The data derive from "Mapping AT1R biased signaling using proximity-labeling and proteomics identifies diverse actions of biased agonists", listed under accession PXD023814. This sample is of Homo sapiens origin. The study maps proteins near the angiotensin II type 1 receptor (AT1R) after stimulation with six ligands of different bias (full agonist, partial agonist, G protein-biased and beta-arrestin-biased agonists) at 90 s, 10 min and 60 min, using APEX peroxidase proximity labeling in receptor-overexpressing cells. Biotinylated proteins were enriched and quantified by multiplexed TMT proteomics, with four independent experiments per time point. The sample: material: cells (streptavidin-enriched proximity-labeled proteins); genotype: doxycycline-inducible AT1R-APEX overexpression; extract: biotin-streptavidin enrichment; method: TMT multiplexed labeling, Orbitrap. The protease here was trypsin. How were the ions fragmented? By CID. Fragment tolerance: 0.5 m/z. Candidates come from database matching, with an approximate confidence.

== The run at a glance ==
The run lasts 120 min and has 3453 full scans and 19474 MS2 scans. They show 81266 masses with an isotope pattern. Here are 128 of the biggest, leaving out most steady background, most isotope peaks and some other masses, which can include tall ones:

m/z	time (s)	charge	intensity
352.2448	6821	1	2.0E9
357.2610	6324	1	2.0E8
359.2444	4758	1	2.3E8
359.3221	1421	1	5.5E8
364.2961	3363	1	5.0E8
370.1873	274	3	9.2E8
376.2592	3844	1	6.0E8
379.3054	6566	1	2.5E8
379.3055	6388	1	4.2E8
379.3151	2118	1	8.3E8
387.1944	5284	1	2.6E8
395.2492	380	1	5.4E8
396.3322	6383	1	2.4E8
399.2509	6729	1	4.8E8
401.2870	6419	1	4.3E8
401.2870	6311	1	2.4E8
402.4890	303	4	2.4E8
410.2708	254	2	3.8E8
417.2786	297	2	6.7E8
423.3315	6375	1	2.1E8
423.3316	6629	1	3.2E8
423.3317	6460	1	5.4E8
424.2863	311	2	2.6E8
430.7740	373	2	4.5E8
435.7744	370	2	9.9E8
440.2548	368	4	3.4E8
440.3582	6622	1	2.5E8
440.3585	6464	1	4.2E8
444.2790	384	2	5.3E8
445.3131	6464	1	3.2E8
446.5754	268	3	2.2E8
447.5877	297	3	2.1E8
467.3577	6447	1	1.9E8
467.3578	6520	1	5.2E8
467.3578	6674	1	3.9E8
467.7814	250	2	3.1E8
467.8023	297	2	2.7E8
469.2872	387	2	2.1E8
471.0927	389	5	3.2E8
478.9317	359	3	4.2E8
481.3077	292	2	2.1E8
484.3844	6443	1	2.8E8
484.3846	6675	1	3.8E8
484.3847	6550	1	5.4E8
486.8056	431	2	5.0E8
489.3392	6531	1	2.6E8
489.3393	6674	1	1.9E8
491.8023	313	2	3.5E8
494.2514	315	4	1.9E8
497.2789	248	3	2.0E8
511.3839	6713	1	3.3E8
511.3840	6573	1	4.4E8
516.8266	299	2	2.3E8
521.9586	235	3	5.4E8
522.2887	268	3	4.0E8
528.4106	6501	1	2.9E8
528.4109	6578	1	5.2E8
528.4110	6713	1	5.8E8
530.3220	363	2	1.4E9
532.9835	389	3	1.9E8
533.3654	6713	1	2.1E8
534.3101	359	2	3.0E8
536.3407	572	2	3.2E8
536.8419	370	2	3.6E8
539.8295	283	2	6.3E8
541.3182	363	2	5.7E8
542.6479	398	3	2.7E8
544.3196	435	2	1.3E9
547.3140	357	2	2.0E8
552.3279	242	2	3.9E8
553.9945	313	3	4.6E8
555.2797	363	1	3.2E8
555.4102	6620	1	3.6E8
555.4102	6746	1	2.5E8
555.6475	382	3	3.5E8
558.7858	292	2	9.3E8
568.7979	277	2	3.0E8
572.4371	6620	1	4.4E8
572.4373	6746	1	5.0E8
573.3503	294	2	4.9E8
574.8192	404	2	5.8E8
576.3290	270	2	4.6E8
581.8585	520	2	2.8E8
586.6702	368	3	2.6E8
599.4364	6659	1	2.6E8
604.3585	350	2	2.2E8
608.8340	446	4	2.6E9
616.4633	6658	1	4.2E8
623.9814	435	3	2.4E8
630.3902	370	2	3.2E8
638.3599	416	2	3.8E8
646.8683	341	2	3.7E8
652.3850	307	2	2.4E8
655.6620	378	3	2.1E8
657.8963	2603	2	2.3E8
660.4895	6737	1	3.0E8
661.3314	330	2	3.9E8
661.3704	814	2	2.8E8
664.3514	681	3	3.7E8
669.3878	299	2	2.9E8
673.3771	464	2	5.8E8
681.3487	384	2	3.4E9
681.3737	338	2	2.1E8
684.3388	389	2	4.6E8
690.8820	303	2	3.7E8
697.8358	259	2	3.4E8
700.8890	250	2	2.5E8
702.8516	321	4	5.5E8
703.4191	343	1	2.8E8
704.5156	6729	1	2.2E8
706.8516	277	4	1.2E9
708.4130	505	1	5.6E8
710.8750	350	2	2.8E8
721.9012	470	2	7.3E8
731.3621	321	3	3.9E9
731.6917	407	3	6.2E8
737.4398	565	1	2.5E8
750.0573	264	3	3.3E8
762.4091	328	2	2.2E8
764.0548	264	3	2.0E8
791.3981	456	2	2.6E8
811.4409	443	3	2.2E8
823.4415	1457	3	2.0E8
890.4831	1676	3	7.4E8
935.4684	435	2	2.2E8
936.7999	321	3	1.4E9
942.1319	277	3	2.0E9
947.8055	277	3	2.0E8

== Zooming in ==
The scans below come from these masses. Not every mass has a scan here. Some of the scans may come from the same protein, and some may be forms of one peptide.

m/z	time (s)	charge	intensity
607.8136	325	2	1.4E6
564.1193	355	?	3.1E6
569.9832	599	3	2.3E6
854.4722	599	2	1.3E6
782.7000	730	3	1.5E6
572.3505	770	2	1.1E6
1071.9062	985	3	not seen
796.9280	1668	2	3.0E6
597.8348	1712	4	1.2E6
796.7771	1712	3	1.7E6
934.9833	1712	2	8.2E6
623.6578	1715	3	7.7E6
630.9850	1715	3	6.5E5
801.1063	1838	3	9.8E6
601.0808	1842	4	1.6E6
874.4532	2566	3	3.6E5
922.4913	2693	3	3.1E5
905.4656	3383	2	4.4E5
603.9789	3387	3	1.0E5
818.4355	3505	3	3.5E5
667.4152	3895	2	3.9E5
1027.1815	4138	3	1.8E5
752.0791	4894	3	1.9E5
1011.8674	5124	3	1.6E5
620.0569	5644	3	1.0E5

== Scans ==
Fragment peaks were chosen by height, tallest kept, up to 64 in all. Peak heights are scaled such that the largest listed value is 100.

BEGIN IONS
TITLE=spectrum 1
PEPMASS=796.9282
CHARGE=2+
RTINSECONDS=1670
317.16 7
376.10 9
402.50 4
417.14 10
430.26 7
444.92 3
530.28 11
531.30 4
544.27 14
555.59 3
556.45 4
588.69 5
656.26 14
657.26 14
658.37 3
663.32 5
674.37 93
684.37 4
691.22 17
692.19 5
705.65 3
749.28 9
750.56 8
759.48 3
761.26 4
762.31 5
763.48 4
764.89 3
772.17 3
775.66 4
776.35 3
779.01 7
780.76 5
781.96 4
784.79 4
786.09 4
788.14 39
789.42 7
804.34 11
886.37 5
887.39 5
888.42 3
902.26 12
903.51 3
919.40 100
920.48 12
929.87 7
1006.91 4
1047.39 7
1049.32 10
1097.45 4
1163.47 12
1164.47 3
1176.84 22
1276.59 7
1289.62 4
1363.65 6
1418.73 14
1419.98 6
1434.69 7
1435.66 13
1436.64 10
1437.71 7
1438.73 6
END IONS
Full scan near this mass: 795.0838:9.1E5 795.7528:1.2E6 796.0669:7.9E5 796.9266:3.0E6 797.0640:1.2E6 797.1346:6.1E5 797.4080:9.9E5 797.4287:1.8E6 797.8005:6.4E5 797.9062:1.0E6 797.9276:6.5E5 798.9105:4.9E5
Sequences that fit:
1. [TMT6plex]-SLNFLDQELER, 99%
Source protein: Adenylate cyclase type 9 (ADCY9, O60503)
Explained peaks: 317.16 (b(1)+) | 417.14 (y(3)+) | 430.26 (b(2)+) | 544.27 (b(3)+) | 656.26 (y(5)-H2O+) | 663.32 (a(4)+) | 674.37 (y(5)+) | 691.22 (b(4)+) | 692.19 (b(4)+ isotope) | 772.17 (y(6)-NH3+) | 776.35 (a(5)+) | 788.14 (precursor-H2O++) | 789.42 (y(6)+) | 804.34 (b(5)+) | 902.26 (y(7)+) | 919.40 (b(6)+) | 920.48 (b(6)+ isotope) | 1047.39 (b(7)+) | 1049.32 (y(8)+) | 1163.47 (y(9)+) | 1164.47 (y(9)+ isotope) | 1276.59 (y(10)+) | 1289.62 (b(9)+) | 1418.73 (b(10)+)

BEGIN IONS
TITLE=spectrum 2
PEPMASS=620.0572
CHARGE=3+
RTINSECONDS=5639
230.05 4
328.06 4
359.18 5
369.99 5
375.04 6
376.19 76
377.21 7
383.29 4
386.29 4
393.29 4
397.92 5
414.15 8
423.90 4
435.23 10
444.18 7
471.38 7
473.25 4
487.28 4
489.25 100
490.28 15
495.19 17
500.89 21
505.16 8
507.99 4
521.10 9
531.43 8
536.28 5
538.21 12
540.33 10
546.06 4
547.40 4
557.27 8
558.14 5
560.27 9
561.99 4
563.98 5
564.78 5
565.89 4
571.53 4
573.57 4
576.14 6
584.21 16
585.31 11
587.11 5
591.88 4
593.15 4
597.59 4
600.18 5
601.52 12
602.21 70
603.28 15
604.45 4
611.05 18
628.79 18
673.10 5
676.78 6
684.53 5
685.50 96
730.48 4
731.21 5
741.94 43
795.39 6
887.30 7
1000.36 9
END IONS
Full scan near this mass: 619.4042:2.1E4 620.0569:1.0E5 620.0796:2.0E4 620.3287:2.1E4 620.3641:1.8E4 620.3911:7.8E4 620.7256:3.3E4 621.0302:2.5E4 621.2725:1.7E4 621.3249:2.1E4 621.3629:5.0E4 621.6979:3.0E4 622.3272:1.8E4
Sequences that fit:
1. [TMT6plex]-WALSSLLQQLLK[TMT6plex], 99%
Source protein: E3 ubiquitin-protein ligase LRSAM1 (LRSAM1, Q6UWE0)
Explained peaks: 376.19 (y(1)+) | 377.21 (y(1)+ isotope) | 435.23 (b(6)-H2O++) | 444.18 (b(6)++) | 487.28 (b(2)+) | 489.25 (y(2)+) | 490.28 (y(2)+ isotope) | 500.89 (b(7)++) | 584.21 (y(3)-H2O+) | 600.18 (b(3)+) | 602.21 (y(3)+) | 603.28 (y(3)+ isotope) | 628.79 (b(9)++) | 685.50 (b(10)++) | 730.48 (y(4)+) | 741.94 (b(11)++) | 887.30 (b(6)+) | 1000.36 (b(7)+)

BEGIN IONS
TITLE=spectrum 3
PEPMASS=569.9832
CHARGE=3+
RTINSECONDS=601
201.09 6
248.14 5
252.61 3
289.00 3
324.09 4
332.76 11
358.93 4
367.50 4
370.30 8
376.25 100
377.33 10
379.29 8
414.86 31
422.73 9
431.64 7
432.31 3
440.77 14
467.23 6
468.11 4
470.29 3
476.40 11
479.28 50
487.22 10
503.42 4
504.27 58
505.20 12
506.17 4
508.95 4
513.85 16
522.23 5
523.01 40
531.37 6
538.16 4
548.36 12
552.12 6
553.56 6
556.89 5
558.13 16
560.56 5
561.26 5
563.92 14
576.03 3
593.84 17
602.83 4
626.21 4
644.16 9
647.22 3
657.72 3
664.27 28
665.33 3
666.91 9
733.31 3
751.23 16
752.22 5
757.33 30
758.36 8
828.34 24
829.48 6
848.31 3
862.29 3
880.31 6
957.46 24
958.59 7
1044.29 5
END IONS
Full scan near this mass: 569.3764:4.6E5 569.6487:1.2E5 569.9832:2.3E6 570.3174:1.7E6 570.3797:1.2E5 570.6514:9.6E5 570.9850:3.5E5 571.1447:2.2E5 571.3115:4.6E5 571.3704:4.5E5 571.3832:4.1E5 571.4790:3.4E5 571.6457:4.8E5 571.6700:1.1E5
Sequences that fit:
1. [TMT6plex]-AELTIAESC[Carbamidomethyl]QK[TMT6plex], 99%
Source protein: Transmembrane protein 132E (TMEM132E, Q6IEE7)
Explained peaks: 332.76 (y(3)++) | 376.25 (y(1)+) | 377.33 (y(1)+ isotope) | 379.29 (b(5)++) | 414.86 (b(6)++) | 440.77 (y(5)++) | 476.40 (y(6)++) | 479.28 (b(7)++) | 487.22 (y(2)-NH3+) | 504.27 (y(2)+) | 505.20 (y(2)+ isotope) | 513.85 (b(8)-H2O++) | 523.01 (b(8)++) | 563.92 (precursor-H2O+++) | 593.84 (b(9)-H2O++) | 602.83 (b(9)++) | 644.16 (b(4)+) | 647.22 (y(3)-NH3+) | 664.27 (y(3)+) | 665.33 (y(3)+ isotope) | 666.91 (b(10)++) | 733.31 (y(4)-H2O+) | 751.23 (y(4)+) | 752.22 (y(4)+ isotope) | 757.33 (b(5)+) | 758.36 (b(5)+ isotope) | 828.34 (b(6)+) | 829.48 (b(6)+ isotope) | 880.31 (y(5)+) | 957.46 (b(7)+) | 958.59 (b(7)+ isotope)

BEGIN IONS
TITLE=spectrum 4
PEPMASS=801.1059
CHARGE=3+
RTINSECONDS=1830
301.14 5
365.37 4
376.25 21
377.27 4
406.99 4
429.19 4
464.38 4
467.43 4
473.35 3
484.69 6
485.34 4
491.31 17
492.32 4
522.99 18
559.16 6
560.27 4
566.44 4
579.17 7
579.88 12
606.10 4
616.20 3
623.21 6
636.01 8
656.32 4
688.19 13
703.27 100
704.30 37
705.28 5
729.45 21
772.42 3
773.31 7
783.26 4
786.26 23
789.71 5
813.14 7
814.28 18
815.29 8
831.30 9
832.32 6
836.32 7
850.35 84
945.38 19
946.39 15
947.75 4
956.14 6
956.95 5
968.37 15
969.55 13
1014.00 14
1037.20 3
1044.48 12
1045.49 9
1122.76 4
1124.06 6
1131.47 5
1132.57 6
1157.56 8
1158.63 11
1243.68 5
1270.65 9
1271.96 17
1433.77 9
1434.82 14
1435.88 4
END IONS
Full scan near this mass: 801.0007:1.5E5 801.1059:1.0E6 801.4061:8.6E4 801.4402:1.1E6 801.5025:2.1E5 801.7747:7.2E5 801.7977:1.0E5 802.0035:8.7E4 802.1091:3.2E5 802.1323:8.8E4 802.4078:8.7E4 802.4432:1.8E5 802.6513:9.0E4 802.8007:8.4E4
Sequences that fit:
1. [TMT6plex]-VTEGLTDVILYHQPDDK[TMT6plex], 99%
Source protein: Heterogeneous nuclear ribonucleoprotein Q (SYNCRIP, O60506)
Explained peaks: 301.14 (a(1)+) | 376.25 (y(1)+) | 377.27 (y(1)+ isotope) | 484.69 (y(6)++) | 491.31 (y(2)+) | 492.32 (y(2)+ isotope) | 522.99 (b(8)++) | 559.16 (b(3)+) | 579.17 (b(9)++) | 606.10 (y(3)+) | 616.20 (b(4)+) | 623.21 (y(8)++) | 636.01 (b(10)++) | 703.27 (y(4)+) | 704.30 (y(4)+ isotope) | 729.45 (b(5)+) | 786.26 (y(11)++ or b(12)++) | 814.28 (y(5)-NH3+) | 815.29 (y(5)-NH3+ isotope) | 831.30 (y(5)+) | 832.32 (y(5)+ isotope) | 850.35 (b(13)++) | 945.38 (b(7)+) | 956.14 (b(15)++) | 968.37 (y(6)+) | 1014.00 (b(16)++) | 1037.20 (y(16)++) | 1044.48 (b(8)+) | 1045.49 (b(8)+ isotope) | 1131.47 (y(7)+) | 1157.56 (b(9)+) | 1270.65 (b(10)+) | 1433.77 (b(11)+)

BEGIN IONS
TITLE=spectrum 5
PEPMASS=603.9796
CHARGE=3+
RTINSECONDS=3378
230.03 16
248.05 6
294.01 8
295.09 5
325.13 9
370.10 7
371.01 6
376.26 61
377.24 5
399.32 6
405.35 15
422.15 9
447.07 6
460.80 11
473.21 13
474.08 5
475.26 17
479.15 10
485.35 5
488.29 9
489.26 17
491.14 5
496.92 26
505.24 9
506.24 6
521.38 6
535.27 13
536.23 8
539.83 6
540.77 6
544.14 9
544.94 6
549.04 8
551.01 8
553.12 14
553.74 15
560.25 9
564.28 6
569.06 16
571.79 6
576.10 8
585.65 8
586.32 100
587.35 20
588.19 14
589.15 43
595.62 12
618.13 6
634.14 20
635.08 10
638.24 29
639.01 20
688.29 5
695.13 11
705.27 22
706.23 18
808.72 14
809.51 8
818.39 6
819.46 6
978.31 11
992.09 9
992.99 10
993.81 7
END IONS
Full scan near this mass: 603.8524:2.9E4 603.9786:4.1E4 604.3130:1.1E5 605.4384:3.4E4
Sequences that fit:
1. [TMT6plex]-EFNEDGALAVLQQF, 90%
Source protein: Heterogeneous nuclear ribonucleoprotein Q (SYNCRIP, O60506)
Explained peaks: 294.01 (y(2)+) | 422.15 (y(3)+) | 496.92 (b(7)++) | 535.27 (y(4)+) | 544.14 (b(8)-H2O++) | 553.12 (b(8)++) | 589.15 (b(9)++) | 634.14 (y(5)+) | 635.08 (y(5)+ isotope) | 638.24 (b(10)++) | 688.29 (y(6)-NH3+) | 695.13 (b(11)++) | 705.27 (y(6)+) | 818.39 (y(7)+)

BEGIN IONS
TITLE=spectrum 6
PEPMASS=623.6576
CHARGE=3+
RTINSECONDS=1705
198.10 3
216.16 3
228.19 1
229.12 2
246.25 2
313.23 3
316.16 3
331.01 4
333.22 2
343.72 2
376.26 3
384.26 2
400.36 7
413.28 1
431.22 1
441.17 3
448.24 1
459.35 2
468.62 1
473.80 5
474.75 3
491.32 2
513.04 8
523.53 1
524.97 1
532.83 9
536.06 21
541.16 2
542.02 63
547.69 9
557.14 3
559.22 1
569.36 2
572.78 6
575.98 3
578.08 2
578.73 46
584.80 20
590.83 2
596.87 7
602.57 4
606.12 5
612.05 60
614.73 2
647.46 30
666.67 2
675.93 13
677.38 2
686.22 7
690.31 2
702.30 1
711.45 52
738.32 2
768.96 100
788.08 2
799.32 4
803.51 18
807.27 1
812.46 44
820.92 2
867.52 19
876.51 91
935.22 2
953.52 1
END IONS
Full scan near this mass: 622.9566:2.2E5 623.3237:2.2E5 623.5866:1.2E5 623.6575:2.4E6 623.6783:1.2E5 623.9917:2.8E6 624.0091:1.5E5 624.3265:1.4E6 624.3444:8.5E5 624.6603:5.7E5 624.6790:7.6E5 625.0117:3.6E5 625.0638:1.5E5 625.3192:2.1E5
Sequences that fit:
1. [TMT6plex]-TPEELFHPLGADSQV, 99%
Source protein: Solute carrier family 2, facilitated glucose transporter member 1 (SLC2A1, P11166)
Explained peaks: 331.01 (b(1)+) | 536.06 (y(10)++) | 542.02 (b(7)++) | 557.14 (b(3)+) | 575.98 (y(6)+) | 647.46 (b(9)++) | 675.93 (b(10)++) | 686.22 (b(4)+) | 711.45 (b(11)++) | 768.96 (b(12)++) | 799.32 (b(5)+) | 803.51 (b(13)-H2O++) | 812.46 (b(13)++) | 867.52 (b(14)-H2O++) | 876.51 (b(14)++)

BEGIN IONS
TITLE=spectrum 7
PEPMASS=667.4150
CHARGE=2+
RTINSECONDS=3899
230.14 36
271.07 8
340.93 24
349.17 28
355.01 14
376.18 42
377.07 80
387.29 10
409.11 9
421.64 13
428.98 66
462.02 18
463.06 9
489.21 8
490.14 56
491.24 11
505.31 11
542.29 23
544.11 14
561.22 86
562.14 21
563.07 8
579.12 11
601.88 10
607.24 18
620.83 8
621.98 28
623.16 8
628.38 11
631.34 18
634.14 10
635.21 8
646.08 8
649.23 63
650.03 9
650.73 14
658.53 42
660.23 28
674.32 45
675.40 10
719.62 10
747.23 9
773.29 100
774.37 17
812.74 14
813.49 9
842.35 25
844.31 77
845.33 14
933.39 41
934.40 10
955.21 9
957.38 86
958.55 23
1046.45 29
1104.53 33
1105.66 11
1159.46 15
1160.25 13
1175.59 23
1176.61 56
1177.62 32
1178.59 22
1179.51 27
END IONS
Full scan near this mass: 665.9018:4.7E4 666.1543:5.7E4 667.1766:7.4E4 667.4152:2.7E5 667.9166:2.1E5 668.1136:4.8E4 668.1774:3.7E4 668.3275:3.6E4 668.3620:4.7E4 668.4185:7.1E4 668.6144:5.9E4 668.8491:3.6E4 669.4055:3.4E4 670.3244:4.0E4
Sequences that fit:
1. [TMT6plex]-FLALVC[Carbamidomethyl]ILR, 99%
Source protein: Ras-related GTP-binding protein C (RRAGC, Q9HB90)
Explained peaks: 271.07 (y(2)-NH3+) | 349.17 (a(1)+) | 377.07 (b(1)+) | 387.29 (y(6)++) | 490.14 (b(2)+) | 491.24 (b(2)+ isotope) | 544.11 (y(4)-NH3+) | 561.22 (b(3)+ or y(4)+) | 658.53 (precursor-H2O++) | 660.23 (y(5)+) | 674.32 (b(4)+) | 675.40 (b(4)+ isotope) | 773.29 (y(6)+) | 774.37 (y(6)+ isotope) | 844.31 (y(7)+) | 845.33 (y(7)+ isotope) | 933.39 (b(6)+) | 934.40 (b(6)+ isotope) | 957.38 (y(8)+) | 958.55 (y(8)+ isotope) | 1046.45 (b(7)+) | 1159.46 (b(8)+)

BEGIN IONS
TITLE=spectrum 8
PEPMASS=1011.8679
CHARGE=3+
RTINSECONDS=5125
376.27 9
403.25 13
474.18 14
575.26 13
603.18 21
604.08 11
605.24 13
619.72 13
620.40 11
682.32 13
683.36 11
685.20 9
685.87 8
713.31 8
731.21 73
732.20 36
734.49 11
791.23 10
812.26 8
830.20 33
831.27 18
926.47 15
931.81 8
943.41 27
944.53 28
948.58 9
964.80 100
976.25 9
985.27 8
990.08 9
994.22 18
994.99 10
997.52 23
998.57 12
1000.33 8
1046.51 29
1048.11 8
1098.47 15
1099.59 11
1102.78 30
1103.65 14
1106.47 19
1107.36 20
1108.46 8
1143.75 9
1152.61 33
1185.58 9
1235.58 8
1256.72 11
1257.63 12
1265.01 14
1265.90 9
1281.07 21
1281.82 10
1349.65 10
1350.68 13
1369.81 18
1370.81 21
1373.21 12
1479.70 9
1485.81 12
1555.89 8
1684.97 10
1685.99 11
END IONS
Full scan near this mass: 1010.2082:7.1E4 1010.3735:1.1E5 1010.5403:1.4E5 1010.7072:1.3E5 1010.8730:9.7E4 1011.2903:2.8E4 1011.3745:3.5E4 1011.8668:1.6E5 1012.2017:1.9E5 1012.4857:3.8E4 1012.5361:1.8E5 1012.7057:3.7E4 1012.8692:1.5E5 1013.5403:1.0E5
Sequences that fit:
1. [TMT6plex]-ILLLDEATSALDAENEYLVQEALDR, 99%
Source protein: ATP-binding cassette sub-family B member 10, mitochondrial (ABCB10, Q9NRK6)
Explained peaks: 403.25 (y(3)+) | 474.18 (y(4)+) | 603.18 (y(5)+) | 604.08 (y(5)+ isotope) | 682.32 (b(4)+) | 685.87 (b(11)++) | 713.31 (y(6)-H2O+) | 731.21 (y(6)+) | 732.20 (y(6)+ isotope) | 830.20 (y(7)+) | 831.27 (y(7)+ isotope) | 926.47 (b(6)+) | 943.41 (y(8)+) | 964.80 (b(16)++) | 997.52 (b(7)+) | 998.57 (b(7)+ isotope) | 1098.47 (b(8)+) | 1099.59 (b(8)+ isotope) | 1102.78 (b(18)++) | 1106.47 (y(9)+) | 1152.61 (b(19)++) | 1185.58 (b(9)+) | 1235.58 (y(10)+) | 1256.72 (b(10)+) | 1349.65 (y(11)+) | 1369.81 (b(11)+) | 1555.89 (b(13)+)

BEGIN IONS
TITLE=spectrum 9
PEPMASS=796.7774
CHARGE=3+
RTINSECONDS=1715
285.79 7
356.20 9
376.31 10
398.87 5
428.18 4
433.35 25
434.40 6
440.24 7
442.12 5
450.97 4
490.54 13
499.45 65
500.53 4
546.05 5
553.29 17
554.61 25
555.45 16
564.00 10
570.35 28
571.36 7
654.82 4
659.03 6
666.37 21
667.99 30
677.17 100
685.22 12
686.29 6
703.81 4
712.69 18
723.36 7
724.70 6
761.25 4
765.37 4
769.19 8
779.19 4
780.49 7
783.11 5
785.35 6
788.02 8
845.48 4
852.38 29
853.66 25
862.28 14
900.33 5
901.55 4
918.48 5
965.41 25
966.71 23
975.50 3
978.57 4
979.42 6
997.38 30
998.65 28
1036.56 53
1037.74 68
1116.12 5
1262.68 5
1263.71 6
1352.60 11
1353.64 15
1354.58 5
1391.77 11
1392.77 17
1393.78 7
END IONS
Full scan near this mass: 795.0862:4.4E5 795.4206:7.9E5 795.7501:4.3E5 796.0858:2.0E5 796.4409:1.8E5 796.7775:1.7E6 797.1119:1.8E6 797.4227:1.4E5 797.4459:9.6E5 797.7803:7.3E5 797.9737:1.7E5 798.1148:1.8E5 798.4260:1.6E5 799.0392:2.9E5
Sequences that fit:
1. [TMT6plex]-PLLIGELAPEEPSQDHGK[TMT6plex], 99%
Source protein: Acyl-CoA 6-desaturase (FADS2, O95864)
Explained peaks: 285.79 (y(3)++) | 376.31 (y(1)+) | 433.35 (y(2)+) | 434.40 (y(2)+ isotope) | 440.24 (b(2)+) | 499.45 (y(7)++) | 553.29 (b(3)+) | 564.00 (y(8)++) | 570.35 (y(3)+) | 571.36 (y(3)+ isotope) | 666.37 (b(4)+) | 667.99 (y(10)-H2O++) | 677.17 (y(10)++) | 685.22 (y(4)+) | 686.29 (y(4)+ isotope) | 712.69 (y(11)++) | 723.36 (b(5)+) | 852.38 (b(6)+ or b(14)++) | 862.28 (y(14)++) | 900.33 (y(6)+) | 918.48 (y(15)++) | 965.41 (b(7)+) | 978.57 (b(16)++) | 979.42 (y(7)-H2O+) | 997.38 (y(7)+) | 1036.56 (b(8)+) | 1262.68 (b(10)+) | 1352.60 (y(10)+) | 1391.77 (b(11)+)

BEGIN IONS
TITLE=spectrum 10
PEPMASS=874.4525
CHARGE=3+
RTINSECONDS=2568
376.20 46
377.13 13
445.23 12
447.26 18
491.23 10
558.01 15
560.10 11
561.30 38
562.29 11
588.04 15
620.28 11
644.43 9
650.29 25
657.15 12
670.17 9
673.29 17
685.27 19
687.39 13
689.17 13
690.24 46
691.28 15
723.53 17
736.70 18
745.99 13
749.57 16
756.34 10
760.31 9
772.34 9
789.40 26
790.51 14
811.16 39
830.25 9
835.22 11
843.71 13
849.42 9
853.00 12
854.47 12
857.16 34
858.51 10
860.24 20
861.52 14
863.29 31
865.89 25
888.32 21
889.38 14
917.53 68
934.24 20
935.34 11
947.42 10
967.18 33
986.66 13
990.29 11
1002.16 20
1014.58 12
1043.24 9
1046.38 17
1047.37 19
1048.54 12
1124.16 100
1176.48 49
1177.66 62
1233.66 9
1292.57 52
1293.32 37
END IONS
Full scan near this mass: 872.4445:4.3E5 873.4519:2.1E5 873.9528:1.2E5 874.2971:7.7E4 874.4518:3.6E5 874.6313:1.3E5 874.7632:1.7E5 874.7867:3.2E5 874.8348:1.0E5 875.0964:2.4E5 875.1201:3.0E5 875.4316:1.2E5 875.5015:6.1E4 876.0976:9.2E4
Sequences that fit:
1. [TMT6plex]-GC[Carbamidomethyl]DC[Carbamidomethyl]LVLEPSEMIVVENAK[TMT6plex], 99%
Source protein: Rap guanine nucleotide exchange factor 6 (RAPGEF6, Q8TEU7)
Explained peaks: 376.20 (y(1)+) | 377.13 (y(1)+ isotope) | 447.26 (y(2)+) | 561.30 (y(3)+) | 562.29 (y(3)+ isotope) | 673.29 (y(4)-NH3+) | 690.24 (y(4)+) | 691.28 (y(4)+ isotope) | 723.53 (y(11)++) | 772.34 (y(5)-NH3+) | 789.40 (y(5)+) | 790.51 (y(5)+ isotope) | 811.16 (b(12)++) | 835.22 (b(5)+) | 858.51 (b(13)-H2O++) | 888.32 (y(6)+) | 889.38 (y(6)+ isotope) | 1047.37 (b(7)+) | 1048.54 (b(7)+ isotope) | 1176.48 (b(8)+)

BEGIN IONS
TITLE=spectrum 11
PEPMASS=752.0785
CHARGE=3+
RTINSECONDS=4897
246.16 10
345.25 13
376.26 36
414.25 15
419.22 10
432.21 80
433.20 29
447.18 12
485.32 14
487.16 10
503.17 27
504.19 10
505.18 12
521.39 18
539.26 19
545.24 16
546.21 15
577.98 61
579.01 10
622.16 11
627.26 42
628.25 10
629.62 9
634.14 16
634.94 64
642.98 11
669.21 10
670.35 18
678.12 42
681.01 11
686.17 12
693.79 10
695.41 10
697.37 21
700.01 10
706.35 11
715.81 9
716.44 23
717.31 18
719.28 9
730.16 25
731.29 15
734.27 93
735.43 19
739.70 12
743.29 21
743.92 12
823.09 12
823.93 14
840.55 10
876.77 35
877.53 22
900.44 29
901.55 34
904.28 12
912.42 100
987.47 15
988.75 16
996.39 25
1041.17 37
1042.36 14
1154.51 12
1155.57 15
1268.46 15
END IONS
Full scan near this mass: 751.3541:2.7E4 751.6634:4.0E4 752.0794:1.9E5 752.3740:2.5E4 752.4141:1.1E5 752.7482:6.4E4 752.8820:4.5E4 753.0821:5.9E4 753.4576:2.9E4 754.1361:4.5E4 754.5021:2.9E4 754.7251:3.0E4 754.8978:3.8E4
Sequences that fit:
1. [TMT6plex]-NFNSMFAIISGLNLASVAR, 99%
Source protein: Rap guanine nucleotide exchange factor 6 (RAPGEF6, Q8TEU7)
Explained peaks: 246.16 (y(2)+) | 345.25 (y(3)+) | 432.21 (y(4)+) | 433.20 (y(4)+ isotope) | 503.17 (y(5)+) | 504.19 (y(5)+ isotope) | 577.98 (b(8)++) | 642.98 (y(13)++) | 678.12 (b(10)++) | 697.37 (b(11)-H2O++) | 706.35 (b(11)++) | 716.44 (y(14)++) | 730.16 (y(7)+) | 731.29 (y(7)+ isotope) | 876.77 (b(14)++) | 900.44 (y(9)+) | 912.42 (b(15)++) | 987.47 (y(10)+) | 1154.51 (b(8)+)

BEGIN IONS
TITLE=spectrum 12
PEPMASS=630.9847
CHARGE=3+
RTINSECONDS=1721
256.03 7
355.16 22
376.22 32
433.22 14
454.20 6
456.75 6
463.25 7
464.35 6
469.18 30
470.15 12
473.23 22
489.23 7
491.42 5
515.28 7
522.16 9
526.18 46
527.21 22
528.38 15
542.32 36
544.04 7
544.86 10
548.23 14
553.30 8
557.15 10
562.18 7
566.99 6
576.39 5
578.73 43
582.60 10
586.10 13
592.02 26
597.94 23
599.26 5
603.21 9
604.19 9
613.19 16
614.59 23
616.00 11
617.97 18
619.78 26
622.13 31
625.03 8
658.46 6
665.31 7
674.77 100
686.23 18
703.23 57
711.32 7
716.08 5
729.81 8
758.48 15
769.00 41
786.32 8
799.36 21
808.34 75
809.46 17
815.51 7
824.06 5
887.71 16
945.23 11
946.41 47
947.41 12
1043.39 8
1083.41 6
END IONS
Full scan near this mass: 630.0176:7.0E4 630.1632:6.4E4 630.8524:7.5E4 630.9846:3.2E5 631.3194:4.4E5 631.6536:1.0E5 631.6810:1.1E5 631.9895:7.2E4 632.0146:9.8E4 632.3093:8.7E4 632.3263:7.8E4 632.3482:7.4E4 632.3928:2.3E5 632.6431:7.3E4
Sequences that fit: none found

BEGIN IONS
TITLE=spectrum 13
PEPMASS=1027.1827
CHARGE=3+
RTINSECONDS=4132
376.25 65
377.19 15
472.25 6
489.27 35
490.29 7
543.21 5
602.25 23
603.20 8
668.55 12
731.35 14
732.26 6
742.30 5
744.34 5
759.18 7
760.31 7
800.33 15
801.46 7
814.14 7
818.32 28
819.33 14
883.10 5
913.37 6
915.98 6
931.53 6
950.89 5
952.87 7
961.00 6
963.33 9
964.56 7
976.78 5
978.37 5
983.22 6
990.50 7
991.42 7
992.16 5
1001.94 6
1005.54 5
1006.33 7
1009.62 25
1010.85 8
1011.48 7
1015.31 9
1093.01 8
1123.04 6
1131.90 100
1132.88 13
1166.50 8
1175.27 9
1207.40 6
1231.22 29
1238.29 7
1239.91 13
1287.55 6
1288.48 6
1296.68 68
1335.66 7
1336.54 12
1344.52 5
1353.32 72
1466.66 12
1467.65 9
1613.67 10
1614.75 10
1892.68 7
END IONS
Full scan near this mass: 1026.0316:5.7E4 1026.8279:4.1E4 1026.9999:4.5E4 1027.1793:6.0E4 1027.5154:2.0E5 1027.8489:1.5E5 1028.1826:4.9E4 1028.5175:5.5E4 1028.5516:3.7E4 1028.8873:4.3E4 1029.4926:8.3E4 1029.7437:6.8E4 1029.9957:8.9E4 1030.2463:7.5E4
Sequences that fit:
1. [TMT6plex]-ELAEQYENEMFDYEQLSELLK[TMT6plex], 99%
Source protein: Dedicator of cytokinesis protein 1 (DOCK1, Q14185)
Explained peaks: 376.25 (y(1)+) | 377.19 (y(1)+ isotope) | 489.27 (y(2)+) | 490.29 (y(2)+ isotope) | 543.21 (b(3)+) | 602.25 (y(3)+) | 603.20 (y(3)+ isotope) | 668.55 (b(9)++) | 731.35 (y(4)+) | 732.26 (y(4)+ isotope) | 800.33 (b(5)+) | 818.32 (y(5)+) | 819.33 (y(5)+ isotope) | 913.37 (y(6)-H2O+) | 931.53 (y(6)+) | 963.33 (b(6)+) | 1001.94 (b(14)-H2O++) | 1131.90 (b(16)++) | 1175.27 (b(17)++) | 1239.91 (b(18)++) | 1335.66 (b(9)+) | 1466.66 (y(10)+ or b(10)+) | 1613.67 (b(11)+ or y(11)+)

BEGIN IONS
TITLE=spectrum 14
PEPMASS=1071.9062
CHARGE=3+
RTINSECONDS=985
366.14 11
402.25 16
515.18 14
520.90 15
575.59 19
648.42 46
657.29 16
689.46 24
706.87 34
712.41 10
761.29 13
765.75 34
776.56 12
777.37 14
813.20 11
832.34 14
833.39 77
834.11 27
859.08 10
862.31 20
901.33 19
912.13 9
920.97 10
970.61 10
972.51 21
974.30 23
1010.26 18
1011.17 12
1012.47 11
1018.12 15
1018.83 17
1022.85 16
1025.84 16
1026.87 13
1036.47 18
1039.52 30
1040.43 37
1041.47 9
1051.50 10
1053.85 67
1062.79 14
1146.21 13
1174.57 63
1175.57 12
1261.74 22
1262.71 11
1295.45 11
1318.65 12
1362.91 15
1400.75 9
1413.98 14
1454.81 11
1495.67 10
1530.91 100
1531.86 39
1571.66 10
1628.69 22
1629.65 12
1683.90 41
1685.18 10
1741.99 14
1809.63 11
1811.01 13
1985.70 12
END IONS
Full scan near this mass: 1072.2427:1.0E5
Sequences that fit:
1. [TMT6plex]-QEGPATQVDSAVGTLPATSPQSTSVQAK[TMT6plex], 90%
Source protein: a variant or close relative of Treacle protein (TCOF1, Q13428)
Explained peaks: 575.59 (y(3)+) | 706.87 (b(12)++) | 712.41 (b(5)+) | 761.29 (y(5)+) | 765.75 (y(13)++) | 833.39 (b(15)-H2O++) | 862.31 (y(6)+) | 901.33 (y(16)++) | 1040.43 (b(8)+) | 1041.47 (b(8)+ isotope) | 1174.57 (y(9)+) | 1175.57 (y(9)+ isotope) | 1261.74 (y(10)+) | 1262.71 (y(10)+ isotope) | 1362.91 (y(11)+) | 1530.91 (y(13)+) | 1531.86 (y(13)+ isotope) | 1683.90 (b(15)+)

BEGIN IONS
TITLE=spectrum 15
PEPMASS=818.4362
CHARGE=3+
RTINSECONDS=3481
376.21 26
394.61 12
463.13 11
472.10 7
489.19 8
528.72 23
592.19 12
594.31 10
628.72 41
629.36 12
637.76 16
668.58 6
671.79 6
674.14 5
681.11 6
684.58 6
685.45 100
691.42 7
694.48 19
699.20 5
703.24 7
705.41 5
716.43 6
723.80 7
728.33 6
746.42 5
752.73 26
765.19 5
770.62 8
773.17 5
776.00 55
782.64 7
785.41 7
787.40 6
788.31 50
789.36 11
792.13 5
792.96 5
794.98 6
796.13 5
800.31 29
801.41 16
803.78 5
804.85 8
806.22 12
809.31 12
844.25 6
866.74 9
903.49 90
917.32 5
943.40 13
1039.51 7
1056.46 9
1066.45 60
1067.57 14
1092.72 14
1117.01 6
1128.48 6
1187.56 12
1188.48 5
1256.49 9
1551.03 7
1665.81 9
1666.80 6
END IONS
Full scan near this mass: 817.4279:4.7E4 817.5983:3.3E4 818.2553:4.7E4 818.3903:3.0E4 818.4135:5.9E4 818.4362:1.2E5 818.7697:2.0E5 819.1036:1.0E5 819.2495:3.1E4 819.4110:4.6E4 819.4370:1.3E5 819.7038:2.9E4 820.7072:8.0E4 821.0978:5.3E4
Sequences that fit:
1. [TMT6plex]-IGEDAEVLMSLYDPVESK[TMT6plex], 99%
Source protein: Dedicator of cytokinesis protein 1 (DOCK1, Q14185)
Explained peaks: 376.21 (y(1)+) | 394.61 (y(5)++) | 463.13 (y(2)+) | 528.72 (b(8)++) | 592.19 (y(3)+) | 594.31 (b(9)++) | 628.72 (b(10)-H2O++) | 637.76 (b(10)++) | 685.45 (b(11)-H2O++) | 691.42 (y(4)+) | 694.48 (b(11)++) | 699.20 (y(10)++) | 776.00 (b(12)++) | 788.31 (y(5)+) | 789.36 (y(5)+ isotope) | 844.25 (b(6)+) | 903.49 (y(6)+) | 943.40 (b(7)+) | 1056.46 (b(8)+) | 1066.45 (y(7)+) | 1067.57 (y(7)+ isotope) | 1187.56 (b(9)+) | 1188.48 (b(9)+ isotope) | 1256.49 (b(10)-H2O+) | 1665.81 (b(13)+) | 1666.80 (b(13)+ isotope)

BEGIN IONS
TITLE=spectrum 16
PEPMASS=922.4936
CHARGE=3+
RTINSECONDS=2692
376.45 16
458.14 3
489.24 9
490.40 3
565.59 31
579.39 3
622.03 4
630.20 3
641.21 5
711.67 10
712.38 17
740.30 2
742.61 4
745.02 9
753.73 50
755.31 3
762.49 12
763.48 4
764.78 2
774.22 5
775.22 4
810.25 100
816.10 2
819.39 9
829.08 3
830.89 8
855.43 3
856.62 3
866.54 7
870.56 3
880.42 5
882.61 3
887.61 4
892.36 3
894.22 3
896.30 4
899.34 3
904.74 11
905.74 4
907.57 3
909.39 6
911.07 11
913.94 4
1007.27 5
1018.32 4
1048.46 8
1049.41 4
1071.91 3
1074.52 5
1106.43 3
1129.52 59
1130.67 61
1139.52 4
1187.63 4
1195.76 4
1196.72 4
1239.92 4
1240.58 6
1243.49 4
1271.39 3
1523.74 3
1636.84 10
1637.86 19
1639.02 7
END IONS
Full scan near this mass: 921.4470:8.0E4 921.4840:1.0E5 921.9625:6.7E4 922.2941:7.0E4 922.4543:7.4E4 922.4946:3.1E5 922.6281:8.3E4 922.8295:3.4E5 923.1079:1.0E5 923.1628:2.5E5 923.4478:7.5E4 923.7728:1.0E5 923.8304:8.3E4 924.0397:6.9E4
Sequences that fit:
1. [TMT6plex]-VVYDLDNPNYTIPEEGDILK[TMT6plex], 90%
Source protein: Cytosolic carboxypeptidase 1 (AGTPBP1, Q9UPW5)
Explained peaks: 489.24 (y(2)+) | 490.40 (y(2)+ isotope) | 565.59 (y(8)++) | 711.67 (b(10)++) | 745.02 (y(11)-H2O++) | 753.73 (y(11)++) | 762.49 (b(11)++) | 819.39 (b(5)+) | 1048.46 (b(7)+) | 1049.41 (b(7)+ isotope) | 1129.52 (y(8)+) | 1195.76 (b(19)++) | 1523.74 (b(11)+) | 1636.84 (b(12)+)

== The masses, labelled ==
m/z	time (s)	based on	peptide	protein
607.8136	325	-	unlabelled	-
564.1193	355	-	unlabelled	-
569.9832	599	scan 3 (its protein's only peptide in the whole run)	[TMT6plex]-AELTIAESC[Carbamidomethyl]QK[TMT6plex]	TMEM132E (rests on one peptide)
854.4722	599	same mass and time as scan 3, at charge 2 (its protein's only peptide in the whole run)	[TMT6plex]-AELTIAESC[Carbamidomethyl]QK[TMT6plex]	TMEM132E (rests on one peptide)
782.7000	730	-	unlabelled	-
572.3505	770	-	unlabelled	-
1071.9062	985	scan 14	[TMT6plex]-QEGPATQVDSAVGTLPATSPQSTSVQAK[TMT6plex]	a variant or close relative of TCOF1
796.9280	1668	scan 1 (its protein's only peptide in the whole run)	[TMT6plex]-SLNFLDQELER	ADCY9 (rests on one peptide)
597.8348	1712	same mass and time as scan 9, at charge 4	[TMT6plex]-PLLIGELAPEEPSQDHGK[TMT6plex]	FADS2
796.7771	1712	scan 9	[TMT6plex]-PLLIGELAPEEPSQDHGK[TMT6plex]	FADS2
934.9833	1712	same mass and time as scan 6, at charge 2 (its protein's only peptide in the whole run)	[TMT6plex]-TPEELFHPLGADSQV	SLC2A1 (rests on one peptide)
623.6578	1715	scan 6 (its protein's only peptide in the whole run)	[TMT6plex]-TPEELFHPLGADSQV	SLC2A1 (rests on one peptide)
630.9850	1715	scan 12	unlabelled	-
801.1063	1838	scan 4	[TMT6plex]-VTEGLTDVILYHQPDDK[TMT6plex]	SYNCRIP
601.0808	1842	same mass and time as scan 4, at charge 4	[TMT6plex]-VTEGLTDVILYHQPDDK[TMT6plex]	SYNCRIP
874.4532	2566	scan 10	[TMT6plex]-GC[Carbamidomethyl]DC[Carbamidomethyl]LVLEPSEMIVVENAK[TMT6plex]	RAPGEF6
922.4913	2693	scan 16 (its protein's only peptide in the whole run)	[TMT6plex]-VVYDLDNPNYTIPEEGDILK[TMT6plex]	AGTPBP1 (rests on one peptide)
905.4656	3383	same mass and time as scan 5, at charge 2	[TMT6plex]-EFNEDGALAVLQQF	SYNCRIP
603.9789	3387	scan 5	[TMT6plex]-EFNEDGALAVLQQF	SYNCRIP
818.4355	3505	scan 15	[TMT6plex]-IGEDAEVLMSLYDPVESK[TMT6plex]	DOCK1
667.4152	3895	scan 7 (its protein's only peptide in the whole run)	[TMT6plex]-FLALVC[Carbamidomethyl]ILR	RRAGC (rests on one peptide)
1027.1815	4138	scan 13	[TMT6plex]-ELAEQYENEMFDYEQLSELLK[TMT6plex]	DOCK1
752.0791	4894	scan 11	[TMT6plex]-NFNSMFAIISGLNLASVAR	RAPGEF6
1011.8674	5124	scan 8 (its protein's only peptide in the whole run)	[TMT6plex]-ILLLDEATSALDAENEYLVQEALDR	ABCB10 (rests on one peptide)
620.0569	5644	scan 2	[TMT6plex]-WALSSLLQQLLK[TMT6plex]	LRSAM1

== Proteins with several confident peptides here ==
- Scans 4 and 5: 2 peptides of Heterogeneous nuclear ribonucleoprotein Q (SYNCRIP, O60506). These scans cover residues 67-80 and 266-282 of its 623 residues.
- Scans 10 and 11: 2 peptides of Rap guanine nucleotide exchange factor 6 (RAPGEF6, Q8TEU7). These scans cover residues 104-122 and 946-964 of its 1601 residues.
- Scans 13 and 15: 2 peptides of Dedicator of cytokinesis protein 1 (DOCK1, Q14185). These scans cover residues 236-253 and 1299-1319 of its 1865 residues.